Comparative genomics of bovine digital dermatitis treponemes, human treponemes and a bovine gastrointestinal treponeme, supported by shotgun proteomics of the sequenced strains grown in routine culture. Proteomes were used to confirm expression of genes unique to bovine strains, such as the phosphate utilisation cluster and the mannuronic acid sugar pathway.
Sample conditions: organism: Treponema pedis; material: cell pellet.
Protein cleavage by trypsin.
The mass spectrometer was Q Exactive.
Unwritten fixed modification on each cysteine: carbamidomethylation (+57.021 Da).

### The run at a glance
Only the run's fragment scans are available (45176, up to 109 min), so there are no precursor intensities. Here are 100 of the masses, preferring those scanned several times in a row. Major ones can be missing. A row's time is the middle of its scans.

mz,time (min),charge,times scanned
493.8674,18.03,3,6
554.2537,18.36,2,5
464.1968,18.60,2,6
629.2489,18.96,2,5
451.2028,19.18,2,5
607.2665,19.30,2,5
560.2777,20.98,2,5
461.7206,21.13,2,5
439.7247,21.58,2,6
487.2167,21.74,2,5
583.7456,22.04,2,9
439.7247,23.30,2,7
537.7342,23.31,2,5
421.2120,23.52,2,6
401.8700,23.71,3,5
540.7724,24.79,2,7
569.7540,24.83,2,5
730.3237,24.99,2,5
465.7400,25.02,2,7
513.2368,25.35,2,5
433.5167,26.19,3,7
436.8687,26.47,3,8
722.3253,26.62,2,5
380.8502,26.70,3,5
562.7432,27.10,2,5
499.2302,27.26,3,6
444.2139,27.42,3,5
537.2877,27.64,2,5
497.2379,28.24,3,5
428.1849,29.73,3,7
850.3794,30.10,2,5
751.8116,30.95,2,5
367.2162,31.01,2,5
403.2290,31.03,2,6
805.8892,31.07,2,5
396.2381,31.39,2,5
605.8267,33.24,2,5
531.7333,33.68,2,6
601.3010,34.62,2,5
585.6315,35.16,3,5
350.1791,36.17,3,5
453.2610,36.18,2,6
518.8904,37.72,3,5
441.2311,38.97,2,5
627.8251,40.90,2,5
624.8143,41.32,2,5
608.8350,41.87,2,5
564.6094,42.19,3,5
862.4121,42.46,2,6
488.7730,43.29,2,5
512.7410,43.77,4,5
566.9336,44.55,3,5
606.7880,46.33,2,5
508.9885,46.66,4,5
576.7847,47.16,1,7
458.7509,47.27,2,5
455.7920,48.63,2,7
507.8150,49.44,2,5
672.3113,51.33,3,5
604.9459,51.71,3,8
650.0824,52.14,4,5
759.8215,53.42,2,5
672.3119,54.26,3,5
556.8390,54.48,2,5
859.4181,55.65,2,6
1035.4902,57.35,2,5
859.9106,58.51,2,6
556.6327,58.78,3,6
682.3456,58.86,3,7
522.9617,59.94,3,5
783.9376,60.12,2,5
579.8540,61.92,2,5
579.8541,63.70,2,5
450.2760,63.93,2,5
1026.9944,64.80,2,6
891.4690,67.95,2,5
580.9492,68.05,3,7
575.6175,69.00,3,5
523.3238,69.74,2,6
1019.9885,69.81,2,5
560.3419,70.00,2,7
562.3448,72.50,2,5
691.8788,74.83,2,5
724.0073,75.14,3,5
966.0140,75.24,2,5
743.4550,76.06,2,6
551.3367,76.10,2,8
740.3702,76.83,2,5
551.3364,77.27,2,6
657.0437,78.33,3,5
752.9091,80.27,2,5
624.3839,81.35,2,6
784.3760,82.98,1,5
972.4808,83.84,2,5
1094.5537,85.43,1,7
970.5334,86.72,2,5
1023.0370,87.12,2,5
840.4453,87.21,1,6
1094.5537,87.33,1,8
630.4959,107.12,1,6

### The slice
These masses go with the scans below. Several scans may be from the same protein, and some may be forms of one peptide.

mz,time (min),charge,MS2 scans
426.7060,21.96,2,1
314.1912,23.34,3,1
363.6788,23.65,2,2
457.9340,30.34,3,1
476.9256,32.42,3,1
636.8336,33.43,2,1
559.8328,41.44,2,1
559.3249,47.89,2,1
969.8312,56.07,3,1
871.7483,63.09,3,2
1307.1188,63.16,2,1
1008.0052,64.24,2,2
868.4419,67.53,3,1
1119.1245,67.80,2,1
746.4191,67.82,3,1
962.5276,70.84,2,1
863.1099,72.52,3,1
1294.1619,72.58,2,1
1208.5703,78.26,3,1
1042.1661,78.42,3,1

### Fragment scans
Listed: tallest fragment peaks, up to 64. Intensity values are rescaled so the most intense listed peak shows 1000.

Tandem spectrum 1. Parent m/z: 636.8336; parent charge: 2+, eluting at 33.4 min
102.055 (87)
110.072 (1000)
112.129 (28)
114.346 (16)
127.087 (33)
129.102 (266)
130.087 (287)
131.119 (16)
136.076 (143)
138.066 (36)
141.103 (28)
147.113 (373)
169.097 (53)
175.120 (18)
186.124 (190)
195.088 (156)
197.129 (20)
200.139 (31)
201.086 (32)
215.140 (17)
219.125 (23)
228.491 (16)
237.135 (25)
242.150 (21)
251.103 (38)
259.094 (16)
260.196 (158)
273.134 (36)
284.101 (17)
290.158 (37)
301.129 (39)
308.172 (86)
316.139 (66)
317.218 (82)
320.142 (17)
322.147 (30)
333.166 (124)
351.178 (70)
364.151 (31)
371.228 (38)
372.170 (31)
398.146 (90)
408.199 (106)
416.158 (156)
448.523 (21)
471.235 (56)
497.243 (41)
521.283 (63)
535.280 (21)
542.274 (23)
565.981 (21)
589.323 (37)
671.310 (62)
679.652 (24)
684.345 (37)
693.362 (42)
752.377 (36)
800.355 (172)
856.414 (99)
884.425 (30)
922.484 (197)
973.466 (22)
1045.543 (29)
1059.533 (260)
Labelled peaks: Imm-E 102.055 | Imm-H 110.072 | y1-H2O 129.102 | y1-NH3 130.087 | Imm-Y 136.076 | y1 147.113 | a2 186.124 | internal HG 195.088 | internal AE 201.086 | internal VH 237.135 | internal EE 259.094 | y2 260.196 | internal HGI 308.172 | b3-H2O 333.166 | b3 351.178 | internal YAE 364.151 | y3-H2O 371.228 | b4 408.199 | internal HGIY 471.235 | b5 521.283 | y5 589.323 | b6 684.345 | y6 752.377 | b8 884.425 | y8 922.484
Sequence: NVHGIYAEELK
Match confidence: 0.99
Also possible: -

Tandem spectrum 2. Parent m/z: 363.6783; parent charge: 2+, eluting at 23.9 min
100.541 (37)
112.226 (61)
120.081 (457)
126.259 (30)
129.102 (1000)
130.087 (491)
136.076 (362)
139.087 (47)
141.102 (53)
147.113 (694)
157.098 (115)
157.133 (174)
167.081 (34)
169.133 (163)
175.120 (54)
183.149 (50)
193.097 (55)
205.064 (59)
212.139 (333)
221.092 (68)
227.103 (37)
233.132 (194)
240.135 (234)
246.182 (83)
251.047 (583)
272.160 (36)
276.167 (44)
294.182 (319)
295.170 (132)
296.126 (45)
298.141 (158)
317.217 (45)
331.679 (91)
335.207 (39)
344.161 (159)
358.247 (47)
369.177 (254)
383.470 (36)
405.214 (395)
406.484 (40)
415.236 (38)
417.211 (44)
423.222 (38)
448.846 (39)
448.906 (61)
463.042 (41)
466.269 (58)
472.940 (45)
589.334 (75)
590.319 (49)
Labelled peaks: no assignments
Sequence: unassigned

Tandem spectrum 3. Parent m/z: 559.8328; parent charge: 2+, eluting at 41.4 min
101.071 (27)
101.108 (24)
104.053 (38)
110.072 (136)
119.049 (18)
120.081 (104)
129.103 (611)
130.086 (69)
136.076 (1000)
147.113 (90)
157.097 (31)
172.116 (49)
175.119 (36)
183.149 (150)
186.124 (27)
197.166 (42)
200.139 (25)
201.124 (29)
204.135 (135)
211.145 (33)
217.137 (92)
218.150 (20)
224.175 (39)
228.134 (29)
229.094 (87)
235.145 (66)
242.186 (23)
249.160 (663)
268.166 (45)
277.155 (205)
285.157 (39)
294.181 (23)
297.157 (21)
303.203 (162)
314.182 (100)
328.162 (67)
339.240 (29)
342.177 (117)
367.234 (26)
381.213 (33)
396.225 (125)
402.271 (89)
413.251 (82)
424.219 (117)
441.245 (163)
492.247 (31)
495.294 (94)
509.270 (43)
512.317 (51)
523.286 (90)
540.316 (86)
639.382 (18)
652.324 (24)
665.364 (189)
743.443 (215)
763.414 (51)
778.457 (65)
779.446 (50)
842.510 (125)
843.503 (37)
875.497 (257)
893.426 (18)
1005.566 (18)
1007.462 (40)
Labelled peaks: Imm-K 101.108 | y1-H2O 129.103 | y1-NH3 130.086 | Imm-Y 136.076 | y1 147.113 | internal VG 157.097 | y2-H2O 186.124 | internal NI-CO 200.139 | y2 204.135 | internal NI 228.134 | internal GGN 229.094 | a2 249.160 | b2 277.155 | internal GNI 285.157 | y3 303.203 | internal VGGN 328.162 | internal GGNI 342.177 | y4 402.271 | y8 743.443 | y9 842.510 | y10 1005.566
Sequence: LYVGGNIVVGK
Match confidence: 0.99
Also possible: -
Likely interfering peptide: KLPIGVQSFK (2+), giving b2 242.186 | y2 294.181 | b3 339.240 | y3 381.213 | y4 509.270 | y6 665.364 | y8 875.497

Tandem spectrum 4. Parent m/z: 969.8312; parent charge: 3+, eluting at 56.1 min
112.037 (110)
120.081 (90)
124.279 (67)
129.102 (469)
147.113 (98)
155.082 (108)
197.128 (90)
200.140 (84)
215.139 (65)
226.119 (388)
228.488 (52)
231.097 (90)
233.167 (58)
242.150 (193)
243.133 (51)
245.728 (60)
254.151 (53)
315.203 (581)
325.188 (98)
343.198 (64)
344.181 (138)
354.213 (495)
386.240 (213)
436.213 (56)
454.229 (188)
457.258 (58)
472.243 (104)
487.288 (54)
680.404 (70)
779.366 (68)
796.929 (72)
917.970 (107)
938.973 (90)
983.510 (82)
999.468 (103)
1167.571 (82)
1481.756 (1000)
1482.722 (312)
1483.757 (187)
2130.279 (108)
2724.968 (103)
Labelled peaks: y1-H2O 129.102 | y1 147.113 | internal PG 155.082 | internal LT-H2O 197.128 | y2-H2O 200.140 | internal LT 215.139 | internal PGA 226.119 | internal TE 231.097 | b3 242.150 | internal EL 243.133 | y3 315.203 | b4-H2O 325.188 | b4 343.198 | internal LTE 344.181 | internal PGAK 354.213 | y4 386.240 | b5-H2O 454.229 | b5 472.243 | y5 487.288 | b7-H2O 680.404 | y16-NH3²⁺ 796.929 | y20²⁺ 983.510 | y15 1481.756
Sequence: AGLTELLEDMPGAKPPAASQNTEVTAPAK
Match confidence: 0.90
Also possible: -

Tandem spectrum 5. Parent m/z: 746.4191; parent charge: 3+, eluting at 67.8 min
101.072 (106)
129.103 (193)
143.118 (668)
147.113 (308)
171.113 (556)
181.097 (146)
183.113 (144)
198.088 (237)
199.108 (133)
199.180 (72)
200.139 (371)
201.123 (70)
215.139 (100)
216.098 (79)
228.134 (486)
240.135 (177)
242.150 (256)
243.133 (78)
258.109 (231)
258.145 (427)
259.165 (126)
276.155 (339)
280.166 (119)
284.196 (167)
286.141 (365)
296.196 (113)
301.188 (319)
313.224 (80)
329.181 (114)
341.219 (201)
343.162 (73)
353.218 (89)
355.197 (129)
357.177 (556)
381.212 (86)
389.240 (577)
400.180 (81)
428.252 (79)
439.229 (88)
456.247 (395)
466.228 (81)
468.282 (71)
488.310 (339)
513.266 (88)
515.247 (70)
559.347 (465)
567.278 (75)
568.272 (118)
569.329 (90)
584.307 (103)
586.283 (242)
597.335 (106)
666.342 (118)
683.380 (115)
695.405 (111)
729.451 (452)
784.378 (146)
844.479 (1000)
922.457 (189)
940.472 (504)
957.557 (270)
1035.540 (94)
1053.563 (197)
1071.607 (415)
Labelled peaks: Imm-Q 101.072 | y1-H2O 129.103 | internal GI-CO 143.118 | y1 147.113 | internal GI 171.113 | internal PT-H2O 181.097 | internal TV-H2O 183.113 | b3-H2O 198.088 | internal PT 199.108 | internal LN-CO 200.139 | internal TV 201.123 | internal IE-CO 215.139 | b3 216.098 | internal LN 228.134 | internal IQ 242.150 | internal IE 243.133 | internal QE 258.109 | y2-H2O 258.145 | y2 276.155 | internal GLL 284.196 | internal IDG 286.141 | a4 301.188 | b4 329.181 | internal LLN 341.219 | internal NID 343.162 | internal PTVG 355.197 | internal DGIA 357.177 | y3 389.240 | internal NIDG 400.180 | b5-H2O 439.229 | internal LNID 456.247 | internal PTVGL 468.282 | y4 488.310 | y5 559.347 | b6-H2O 568.272 | b6 586.283 | y7 729.451 | b8 784.378 | y8 844.479 | b10-H2O 922.457 | b10 940.472 | y9 957.557 | b11-H2O 1035.540 | b11 1053.563 | y10 1071.607
Sequence: ASGIQEPTVGLLNIDGIAVIEK
Match confidence: 0.99
Also possible: -

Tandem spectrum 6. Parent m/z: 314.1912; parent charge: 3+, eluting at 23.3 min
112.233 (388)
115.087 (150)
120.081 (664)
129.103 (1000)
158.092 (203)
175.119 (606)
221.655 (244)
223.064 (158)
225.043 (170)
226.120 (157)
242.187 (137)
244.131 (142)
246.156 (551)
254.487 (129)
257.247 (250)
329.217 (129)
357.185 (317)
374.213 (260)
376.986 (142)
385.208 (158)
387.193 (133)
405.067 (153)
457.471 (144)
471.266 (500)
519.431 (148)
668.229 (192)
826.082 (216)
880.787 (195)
Labelled peaks: y1-NH3 158.092 | y1 175.119 | b2 242.187 | y2 246.156 | a3 329.217 | y3-NH3 357.185 | y3 374.213 | y4 471.266
Sequence: LKDIPQAR
Match confidence: 0.95
Also possible: -

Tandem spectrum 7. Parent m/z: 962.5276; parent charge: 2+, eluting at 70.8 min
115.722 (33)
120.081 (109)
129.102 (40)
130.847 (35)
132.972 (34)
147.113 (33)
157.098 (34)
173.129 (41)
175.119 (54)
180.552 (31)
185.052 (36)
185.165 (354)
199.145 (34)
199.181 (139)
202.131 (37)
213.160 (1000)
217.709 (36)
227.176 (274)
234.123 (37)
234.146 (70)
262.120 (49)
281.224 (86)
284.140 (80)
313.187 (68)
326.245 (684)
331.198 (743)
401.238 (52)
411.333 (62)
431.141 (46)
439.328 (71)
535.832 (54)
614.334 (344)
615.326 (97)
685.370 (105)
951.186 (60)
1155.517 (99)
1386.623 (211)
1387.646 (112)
Labelled peaks: y1-H2O 129.102 | y1 147.113 | a2 185.165 | internal LL-CO 199.181 | b2 213.160 | internal LL 227.176 | y2 234.146 | internal PW 284.140 | y3-H2O 313.187 | b3 326.245 | y3 331.198 | a4 411.333 | b4 439.328 | y5 614.334 | y6 685.370
Sequence: VLLLVTDLEQDAPWPSK
Match confidence: 0.99
Also possible: -

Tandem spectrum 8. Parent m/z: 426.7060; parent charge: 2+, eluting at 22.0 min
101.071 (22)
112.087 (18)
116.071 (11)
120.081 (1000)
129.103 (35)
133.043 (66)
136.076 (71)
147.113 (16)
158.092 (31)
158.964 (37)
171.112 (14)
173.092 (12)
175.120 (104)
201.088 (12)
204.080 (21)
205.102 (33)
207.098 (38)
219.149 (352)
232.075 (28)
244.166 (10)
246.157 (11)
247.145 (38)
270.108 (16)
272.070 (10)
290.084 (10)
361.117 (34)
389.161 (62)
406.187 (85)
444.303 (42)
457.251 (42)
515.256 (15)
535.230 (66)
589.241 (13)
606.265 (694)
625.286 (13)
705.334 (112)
Labelled peaks: Imm-R-NH3 112.087 | Imm-F 120.081 | Imm-C(cam) 133.043 | y1-NH3 158.092 | internal VA 171.112 | internal AE-CO 173.092 | y1 175.120 | internal AE 201.088 | internal CA-CO 204.080 | a2 219.149 | internal CA 232.075 | y2 246.157 | b2 247.145 | internal AEC 361.117 | y3-NH3 389.161 | y3 406.187 | y4 535.230 | b5-H2O 589.241 | y5 606.265 | y6 705.334
Sequence: FVAECAR
Match confidence: 0.99
Also possible: -

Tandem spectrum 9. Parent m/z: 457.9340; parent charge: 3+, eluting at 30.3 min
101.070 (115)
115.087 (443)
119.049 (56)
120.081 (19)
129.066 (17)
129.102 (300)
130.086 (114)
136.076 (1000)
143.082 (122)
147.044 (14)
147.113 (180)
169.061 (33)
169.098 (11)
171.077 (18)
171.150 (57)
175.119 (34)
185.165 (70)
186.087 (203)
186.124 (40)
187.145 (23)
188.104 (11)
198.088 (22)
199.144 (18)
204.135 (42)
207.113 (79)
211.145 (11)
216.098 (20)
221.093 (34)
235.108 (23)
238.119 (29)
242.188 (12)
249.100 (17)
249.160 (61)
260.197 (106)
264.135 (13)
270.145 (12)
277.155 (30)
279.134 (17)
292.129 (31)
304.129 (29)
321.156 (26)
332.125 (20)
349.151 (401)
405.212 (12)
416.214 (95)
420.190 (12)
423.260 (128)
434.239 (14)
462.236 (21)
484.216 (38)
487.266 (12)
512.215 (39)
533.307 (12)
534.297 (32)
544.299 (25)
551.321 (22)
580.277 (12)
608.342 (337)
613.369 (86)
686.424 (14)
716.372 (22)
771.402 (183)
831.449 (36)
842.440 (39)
Labelled peaks: y1-H2O 129.102 | y1-NH3 130.086 | y1 147.113 | a2 185.165 | y2-H2O 186.124 | y2 204.135 | y4 416.214 | y5 544.299 | y8 831.449
Sequence: IVNTISSIKPDGK
Match confidence: 0.65
Also possible: -

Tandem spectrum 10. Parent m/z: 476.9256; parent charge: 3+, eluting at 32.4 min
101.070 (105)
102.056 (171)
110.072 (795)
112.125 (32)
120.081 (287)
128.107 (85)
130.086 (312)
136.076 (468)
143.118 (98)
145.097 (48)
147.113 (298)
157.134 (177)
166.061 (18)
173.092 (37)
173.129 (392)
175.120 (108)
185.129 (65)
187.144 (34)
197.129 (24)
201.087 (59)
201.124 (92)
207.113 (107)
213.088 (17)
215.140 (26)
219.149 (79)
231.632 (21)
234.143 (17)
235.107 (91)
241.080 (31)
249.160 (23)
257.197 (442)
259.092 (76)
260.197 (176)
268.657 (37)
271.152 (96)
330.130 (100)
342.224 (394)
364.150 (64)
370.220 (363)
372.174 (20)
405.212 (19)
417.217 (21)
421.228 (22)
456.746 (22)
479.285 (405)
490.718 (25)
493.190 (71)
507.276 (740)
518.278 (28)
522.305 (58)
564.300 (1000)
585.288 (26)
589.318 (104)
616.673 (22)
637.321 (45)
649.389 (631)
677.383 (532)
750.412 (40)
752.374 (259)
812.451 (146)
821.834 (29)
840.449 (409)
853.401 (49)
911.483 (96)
Relative to scan 1, the neutral mass is about 156.10 Da heavier. Recurring here: that scan's y1, y2, y5 and y6. Shifted by that mass: that scan's b3 to 507.276 (b4 here), b4 to 564.300 (b5 here), b5 to 677.383 (b6 here), b6 to 840.449 (b7 here).
Labelled peaks: Imm-E 102.056 | Imm-H 110.072 | y1-NH3 130.086 | Imm-Y 136.076 | y1 147.113 | internal AE-CO 173.092 | internal AE 201.087 | internal YA-CO 207.113 | internal YA 235.107 | internal EE-H2O 241.080 | internal EE 259.092 | y2 260.197 | b2 271.152 | internal AEE 330.130 | a3 342.224 | internal YAE 364.150 | b3 370.220 | internal EEL 372.174 | internal GIYA 405.212 | a4 479.285 | internal YAEE 493.190 | b4 507.276 | y4 518.278 | b5 564.300 | b10²⁺ 585.288 | y5 589.318 | a6 649.389 | b6 677.383 | y6 752.374 | a7 812.451 | b7 840.449 | b8 911.483
Sequence: RNVHGIYAEELK
Match confidence: 0.99
Also possible: -

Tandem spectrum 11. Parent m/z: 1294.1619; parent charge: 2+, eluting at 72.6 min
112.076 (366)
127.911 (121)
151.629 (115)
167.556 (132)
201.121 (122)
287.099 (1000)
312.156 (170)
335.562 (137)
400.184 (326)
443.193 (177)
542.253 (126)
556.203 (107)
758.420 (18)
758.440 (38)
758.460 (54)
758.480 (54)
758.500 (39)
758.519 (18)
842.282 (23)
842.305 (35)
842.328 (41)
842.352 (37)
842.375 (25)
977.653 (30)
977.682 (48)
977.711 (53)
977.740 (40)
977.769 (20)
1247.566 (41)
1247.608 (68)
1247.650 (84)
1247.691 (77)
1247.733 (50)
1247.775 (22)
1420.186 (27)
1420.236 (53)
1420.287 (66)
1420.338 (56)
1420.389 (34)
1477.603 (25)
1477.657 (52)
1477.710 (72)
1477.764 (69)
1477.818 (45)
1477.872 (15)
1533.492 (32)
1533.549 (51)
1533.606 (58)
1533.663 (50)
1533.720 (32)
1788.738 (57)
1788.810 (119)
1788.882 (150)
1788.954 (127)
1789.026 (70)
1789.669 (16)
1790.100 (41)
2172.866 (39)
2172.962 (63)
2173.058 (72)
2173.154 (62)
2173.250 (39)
Labelled peaks: b3 287.099 | internal PDV 312.156 | b4 400.184 | y7 758.480 | y11 1247.650 | y13 1477.764 | y16 1788.954
Sequence: GNDLLQGTPDVMVCDTLTGNLLIK
Match confidence: 0.90
Also possible: -

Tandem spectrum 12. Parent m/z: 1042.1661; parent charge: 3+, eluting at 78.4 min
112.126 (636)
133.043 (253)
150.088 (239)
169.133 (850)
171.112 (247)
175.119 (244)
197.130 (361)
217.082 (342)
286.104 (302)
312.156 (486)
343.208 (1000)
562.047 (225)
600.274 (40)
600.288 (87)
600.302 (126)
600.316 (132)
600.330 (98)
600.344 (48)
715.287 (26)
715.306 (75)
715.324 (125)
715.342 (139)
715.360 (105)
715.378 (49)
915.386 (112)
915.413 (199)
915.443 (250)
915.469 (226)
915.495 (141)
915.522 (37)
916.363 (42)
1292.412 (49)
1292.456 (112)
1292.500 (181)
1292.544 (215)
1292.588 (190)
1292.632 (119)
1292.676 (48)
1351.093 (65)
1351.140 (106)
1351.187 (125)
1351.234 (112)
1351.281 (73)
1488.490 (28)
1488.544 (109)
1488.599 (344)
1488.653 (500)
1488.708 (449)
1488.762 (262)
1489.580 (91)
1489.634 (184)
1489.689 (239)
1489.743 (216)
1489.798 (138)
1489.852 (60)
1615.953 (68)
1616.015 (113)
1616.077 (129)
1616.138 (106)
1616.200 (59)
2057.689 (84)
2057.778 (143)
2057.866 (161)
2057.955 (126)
Labelled peaks: no assignments
Sequence: unknown

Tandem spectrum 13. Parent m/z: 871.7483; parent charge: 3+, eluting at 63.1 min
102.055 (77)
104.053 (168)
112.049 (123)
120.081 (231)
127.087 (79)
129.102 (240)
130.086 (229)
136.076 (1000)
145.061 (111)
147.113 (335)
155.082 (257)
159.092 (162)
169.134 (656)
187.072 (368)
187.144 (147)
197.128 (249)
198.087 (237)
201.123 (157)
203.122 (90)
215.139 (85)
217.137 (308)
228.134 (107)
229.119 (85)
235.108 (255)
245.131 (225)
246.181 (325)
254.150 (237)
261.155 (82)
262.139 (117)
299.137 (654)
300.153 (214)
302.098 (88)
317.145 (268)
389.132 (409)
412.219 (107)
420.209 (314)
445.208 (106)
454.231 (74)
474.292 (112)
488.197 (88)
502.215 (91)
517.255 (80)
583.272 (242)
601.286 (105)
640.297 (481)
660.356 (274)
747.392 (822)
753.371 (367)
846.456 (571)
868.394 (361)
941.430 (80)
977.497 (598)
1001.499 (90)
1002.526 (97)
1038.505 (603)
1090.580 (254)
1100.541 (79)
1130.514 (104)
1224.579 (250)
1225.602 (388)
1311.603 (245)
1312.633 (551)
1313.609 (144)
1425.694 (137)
Labelled peaks: a1 102.055 | Imm-M 104.053 | y1-H2O 129.102 | y1-NH3 130.086 | Imm-Y 136.076 | y1 147.113 | b2 187.072 | y2 246.181 | internal GPV 254.150 | b3 300.153 | internal GED 302.098 | internal SGED 389.132 | b4-H2O 445.208 | y4 474.292 | y6 660.356 | y7 747.392 | y8 846.456 | y9 977.497 | y10 1090.580
Sequence: EGIYAETGMGCTGPVIMVSGEDIVK
Match confidence: 0.90
Also possible: -
Likely interfering peptide: GSATLSWGIDLGYGTDK (2+), giving b2 145.061 | y2 262.139 | b4 317.145 | y4 420.209 | y5 583.272 | y6 640.297 | y10 1038.505

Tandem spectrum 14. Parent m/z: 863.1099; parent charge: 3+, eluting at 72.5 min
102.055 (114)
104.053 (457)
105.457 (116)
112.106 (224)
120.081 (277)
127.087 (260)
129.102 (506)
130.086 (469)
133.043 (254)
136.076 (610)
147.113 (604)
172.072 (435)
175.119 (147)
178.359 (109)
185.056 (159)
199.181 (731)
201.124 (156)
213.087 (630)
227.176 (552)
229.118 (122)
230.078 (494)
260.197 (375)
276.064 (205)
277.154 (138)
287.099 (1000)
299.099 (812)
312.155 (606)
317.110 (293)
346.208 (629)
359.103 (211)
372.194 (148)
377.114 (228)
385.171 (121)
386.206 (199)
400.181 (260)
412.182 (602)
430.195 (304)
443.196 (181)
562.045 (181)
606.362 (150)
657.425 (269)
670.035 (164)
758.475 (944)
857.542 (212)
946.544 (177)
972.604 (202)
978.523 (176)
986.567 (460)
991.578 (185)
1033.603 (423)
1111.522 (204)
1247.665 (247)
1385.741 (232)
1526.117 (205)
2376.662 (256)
Same neutral mass as scan 11, at another charge and at about the same time. The peaks in common include scan 11's b3, b4, y7 and y11.
Labelled peaks: Imm-M 104.053 | y1-H2O 129.102 | y1-NH3 130.086 | Imm-C(cam) 133.043 | y1 147.113 | b2 172.072 | y2 260.197 | b3 287.099 | internal PDV 312.155 | internal CDT-H2O 359.103 | internal CDT 377.114 | internal LTGN 386.206 | b4 400.181 | internal PDVM 443.196 | y6 657.425 | y7 758.475 | y9 972.604 | y11 1247.665
Sequence: GNDLLQGTPDVMVCDTLTGNLLIK
Match confidence: 0.90
Also possible: -

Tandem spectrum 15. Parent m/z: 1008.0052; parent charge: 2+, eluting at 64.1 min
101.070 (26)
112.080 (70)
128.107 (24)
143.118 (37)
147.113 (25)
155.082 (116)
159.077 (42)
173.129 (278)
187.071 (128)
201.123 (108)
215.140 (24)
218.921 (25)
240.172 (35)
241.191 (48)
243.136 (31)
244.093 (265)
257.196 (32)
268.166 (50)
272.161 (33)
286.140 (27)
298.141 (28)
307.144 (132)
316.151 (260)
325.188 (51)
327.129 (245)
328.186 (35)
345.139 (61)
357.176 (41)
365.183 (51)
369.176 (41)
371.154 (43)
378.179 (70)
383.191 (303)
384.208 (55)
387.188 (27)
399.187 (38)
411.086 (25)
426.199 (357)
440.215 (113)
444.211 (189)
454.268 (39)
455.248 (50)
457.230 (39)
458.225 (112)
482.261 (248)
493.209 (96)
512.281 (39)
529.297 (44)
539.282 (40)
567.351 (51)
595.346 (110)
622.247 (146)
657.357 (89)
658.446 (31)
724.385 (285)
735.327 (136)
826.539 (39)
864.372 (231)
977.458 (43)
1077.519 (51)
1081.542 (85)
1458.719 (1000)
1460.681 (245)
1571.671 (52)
Labelled peaks: y1 147.113 | internal PG 155.082 | internal DA-CO 159.077 | a2 173.129 | internal DA 187.071 | b2 201.123 | internal IE-CO 215.140 | internal IE 243.136 | internal DAG 244.093 | internal GIP 268.166 | internal VDA 286.140 | b3-H2O 298.141 | y2 307.144 | b3 316.151 | internal GIPG 325.188 | internal IDV 328.186 | internal DAGI 357.176 | b4-H2O 369.176 | y3 378.179 | internal PGID 383.191 | b4 387.188 | b5-H2O 426.199 | b5 444.211 | internal DVIE 457.230 | internal PGIDV 482.261 | y4 493.209 | b6-H2O 539.282 | internal PGIDVI 595.346 | y5 622.247 | y6 735.327 | y7 864.372 | y8 977.458 | y13 1458.719
Sequence: TVDAGIPGIDVIEIEDACK
Match confidence: 0.99
Also possible: -

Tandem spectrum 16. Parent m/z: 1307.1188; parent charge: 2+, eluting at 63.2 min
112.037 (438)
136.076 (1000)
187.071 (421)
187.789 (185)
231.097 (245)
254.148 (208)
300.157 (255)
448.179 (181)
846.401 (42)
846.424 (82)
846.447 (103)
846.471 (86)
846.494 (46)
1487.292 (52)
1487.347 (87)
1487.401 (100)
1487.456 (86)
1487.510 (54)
Same neutral mass as scan 13, in a different charge state and at about the same time. Shared peaks include that scan's b2, b3 and y8.
Labelled peaks: Imm-Y 136.076 | b2 187.071 | internal ET 231.097 | internal GPV 254.148 | b3 300.157 | y8 846.447
Sequence: EGIYAETGMGCTGPVIMVSGEDIVK
Match confidence: 0.60
Also possible: -

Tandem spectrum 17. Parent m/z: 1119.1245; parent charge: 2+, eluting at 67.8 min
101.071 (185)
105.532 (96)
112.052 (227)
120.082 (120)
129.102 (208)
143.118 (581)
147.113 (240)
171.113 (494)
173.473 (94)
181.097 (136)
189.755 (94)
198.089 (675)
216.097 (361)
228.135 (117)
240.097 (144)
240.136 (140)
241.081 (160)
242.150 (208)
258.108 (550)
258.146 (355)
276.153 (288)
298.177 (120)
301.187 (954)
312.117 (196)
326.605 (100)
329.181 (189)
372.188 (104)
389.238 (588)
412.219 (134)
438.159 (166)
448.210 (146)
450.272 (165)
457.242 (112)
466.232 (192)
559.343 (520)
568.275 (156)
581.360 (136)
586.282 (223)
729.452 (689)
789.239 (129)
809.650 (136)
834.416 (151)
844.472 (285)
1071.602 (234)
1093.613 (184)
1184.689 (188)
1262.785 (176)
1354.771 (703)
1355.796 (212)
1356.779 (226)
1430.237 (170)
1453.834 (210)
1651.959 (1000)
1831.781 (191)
The same neutral mass as scan 5, in a different charge state and at about the same time. Recurring here: scan 5's b6, y1, y2, y3, y5, y7, y8 and y10.
Labelled peaks: Imm-Q 101.071 | y1-H2O 129.102 | internal GI-CO 143.118 | y1 147.113 | internal GI 171.113 | b3-H2O 198.089 | b3 216.097 | internal LN 228.135 | internal QE-H2O 240.097 | internal IQ 242.150 | internal QE 258.108 | y2-H2O 258.146 | y2 276.153 | internal PTV 298.177 | a4 301.187 | b4 329.181 | y3 389.238 | b5 457.242 | y5 559.343 | b6-H2O 568.275 | b6 586.282 | y7 729.452 | y8 844.472 | y10 1071.602 | y11 1184.689 | y16 1651.959
Sequence: ASGIQEPTVGLLNIDGIAVIEK
Match confidence: 0.99
Also possible: -

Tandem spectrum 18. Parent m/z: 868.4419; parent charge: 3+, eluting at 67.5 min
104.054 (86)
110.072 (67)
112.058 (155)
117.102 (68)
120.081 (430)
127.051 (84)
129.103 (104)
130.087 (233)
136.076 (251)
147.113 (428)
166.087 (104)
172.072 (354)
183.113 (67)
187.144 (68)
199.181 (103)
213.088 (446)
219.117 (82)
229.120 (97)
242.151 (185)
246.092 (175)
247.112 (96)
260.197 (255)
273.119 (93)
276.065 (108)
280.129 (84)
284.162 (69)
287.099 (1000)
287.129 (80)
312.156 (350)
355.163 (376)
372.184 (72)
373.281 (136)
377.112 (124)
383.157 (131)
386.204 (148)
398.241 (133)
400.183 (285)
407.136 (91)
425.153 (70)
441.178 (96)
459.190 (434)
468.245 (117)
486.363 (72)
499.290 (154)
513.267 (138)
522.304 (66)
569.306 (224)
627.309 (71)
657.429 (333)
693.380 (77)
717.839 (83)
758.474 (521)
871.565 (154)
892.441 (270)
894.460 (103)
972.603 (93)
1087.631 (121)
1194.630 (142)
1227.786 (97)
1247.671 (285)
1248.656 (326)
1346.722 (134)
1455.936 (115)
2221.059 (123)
Relative to scan 11, the neutral mass is about 15.99 Da heavier. Recurring here: scan 11's b3, b4, y7 and y11.
Labelled peaks: Imm-M 104.054 | y1-H2O 129.103 | y1-NH3 130.087 | y1 147.113 | b2 172.072 | y3²⁺ 187.144 | internal PD 213.088 | internal VM(+15.99)-CO 219.117 | internal DL 229.120 | internal LQ 242.151 | internal VM(+15.99) 247.112 | y2 260.197 | internal TGN 273.119 | internal CD 276.065 | b3 287.099 | internal PDV 312.156 | y3 373.281 | internal CDT 377.112 | b4-NH3 383.157 | internal LTGN 386.204 | internal GNLL 398.241 | b4 400.183 | internal PDVM(+15.99) 459.190 | y4 486.363 | b5 513.267 | y6 657.429 | y7 758.474 | y8 871.565 | y16-NH3²⁺ 894.460 | y9 972.603 | y10 1087.631 | y11 1247.671 | y12 1346.722
Sequence: GNDLLQGTPDVM(+15.99)VCDTLTGNLLIK
Match confidence: 0.99
Also possible: -

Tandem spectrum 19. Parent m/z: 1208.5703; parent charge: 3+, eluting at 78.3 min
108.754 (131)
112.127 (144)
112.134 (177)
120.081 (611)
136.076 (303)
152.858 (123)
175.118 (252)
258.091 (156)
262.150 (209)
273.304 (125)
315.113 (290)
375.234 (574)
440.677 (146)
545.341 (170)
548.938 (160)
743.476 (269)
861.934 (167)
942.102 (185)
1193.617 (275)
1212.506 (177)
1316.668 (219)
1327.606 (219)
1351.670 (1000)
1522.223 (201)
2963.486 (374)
Labelled peaks: Imm-F 120.081 | Imm-Y 136.076 | y1 175.118 | internal PC 258.091 | y2 262.150 | internal GPC 315.113 | y3 375.234 | y5 545.341 | y7 743.476 | y11 1193.617 | y13 1351.670
Sequence: LFSSFVTGGSYEGSGFGYGPCIGTGYDDVVGIISR as its M+2 isotope
Match confidence: 0.60
Also possible: -

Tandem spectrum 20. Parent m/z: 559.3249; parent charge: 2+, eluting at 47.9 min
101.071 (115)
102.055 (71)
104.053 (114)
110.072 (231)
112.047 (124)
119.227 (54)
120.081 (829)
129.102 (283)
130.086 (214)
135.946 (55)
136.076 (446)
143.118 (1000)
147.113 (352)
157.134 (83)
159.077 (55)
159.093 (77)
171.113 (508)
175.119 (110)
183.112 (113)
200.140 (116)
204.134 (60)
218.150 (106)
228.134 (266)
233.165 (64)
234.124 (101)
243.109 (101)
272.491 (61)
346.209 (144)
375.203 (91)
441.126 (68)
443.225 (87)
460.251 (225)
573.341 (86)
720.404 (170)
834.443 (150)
Labelled peaks: Imm-F 120.081 | y1-H2O 129.102 | y1-NH3 130.086 | a2 143.118 | y1 147.113 | b2 171.113 | y2-H2O 200.140 | y2 218.150 | internal LN 228.134 | internal NGA 243.109 | y4 346.209 | internal LNF 375.203 | y5-NH3 443.225 | y5 460.251 | y6 573.341 | y7 720.404 | y8 834.443
Sequence: AVLNFLNGAAK
Match confidence: 0.99
Also possible: -

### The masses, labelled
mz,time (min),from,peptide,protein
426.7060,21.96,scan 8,FVAECAR,grdD
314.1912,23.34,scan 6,LKDIPQAR,Methyltransferase (S6A1E9)
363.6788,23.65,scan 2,no label,-
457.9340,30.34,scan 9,IVNTISSIKPDGK (uncertain),"VWFA domain-containing protein (S5ZJ48), if the peptide is right"
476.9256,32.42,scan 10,RNVHGIYAEELK,grdD
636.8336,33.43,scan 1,NVHGIYAEELK,grdD
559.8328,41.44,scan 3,LYVGGNIVVGK,glmS
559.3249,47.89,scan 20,AVLNFLNGAAK,Methyltransferase (S6A1E9)
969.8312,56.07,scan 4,AGLTELLEDMPGAKPPAASQNTEVTAPAK,grdD
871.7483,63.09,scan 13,EGIYAETGMGCTGPVIMVSGEDIVK,grdD
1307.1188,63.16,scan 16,EGIYAETGMGCTGPVIMVSGEDIVK (uncertain),"grdD, if the peptide is right"
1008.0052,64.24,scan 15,TVDAGIPGIDVIEIEDACK,grdD
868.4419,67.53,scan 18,GNDLLQGTPDVM(+15.99)VCDTLTGNLLIK,grdD
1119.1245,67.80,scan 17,ASGIQEPTVGLLNIDGIAVIEK,grdD
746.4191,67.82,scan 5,ASGIQEPTVGLLNIDGIAVIEK,grdD
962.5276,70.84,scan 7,VLLLVTDLEQDAPWPSK,VWFA domain-containing protein (S5ZJ48)
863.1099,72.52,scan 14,GNDLLQGTPDVMVCDTLTGNLLIK,grdD
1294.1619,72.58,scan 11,GNDLLQGTPDVMVCDTLTGNLLIK,grdD
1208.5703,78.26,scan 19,LFSSFVTGGSYEGSGFGYGPCIGTGYDDVVGIISR as its M+2 isotope (uncertain),"grdD, if the peptide is right"
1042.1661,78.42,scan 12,no label,-

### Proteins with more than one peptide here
- Scans 1, 4, 5, 8, 10, 11, 13, 14, 15, 17 and 18: 8 peptides of Glycine reductase complex protein GrdD (grdD, S5ZS10, Treponema pedis). These scans cover residues 153-174, 202-225, 273-291, 296-324, 326-344 and 349-373 of its 384 residues. Scans 16 and 19 may belong here too.
- Scans 6 and 20: 2 peptides of Methyltransferase (TPE_2144, S6A1E9, Treponema pedis). These scans cover residues 100-107 and 231-241 of its 260 residues.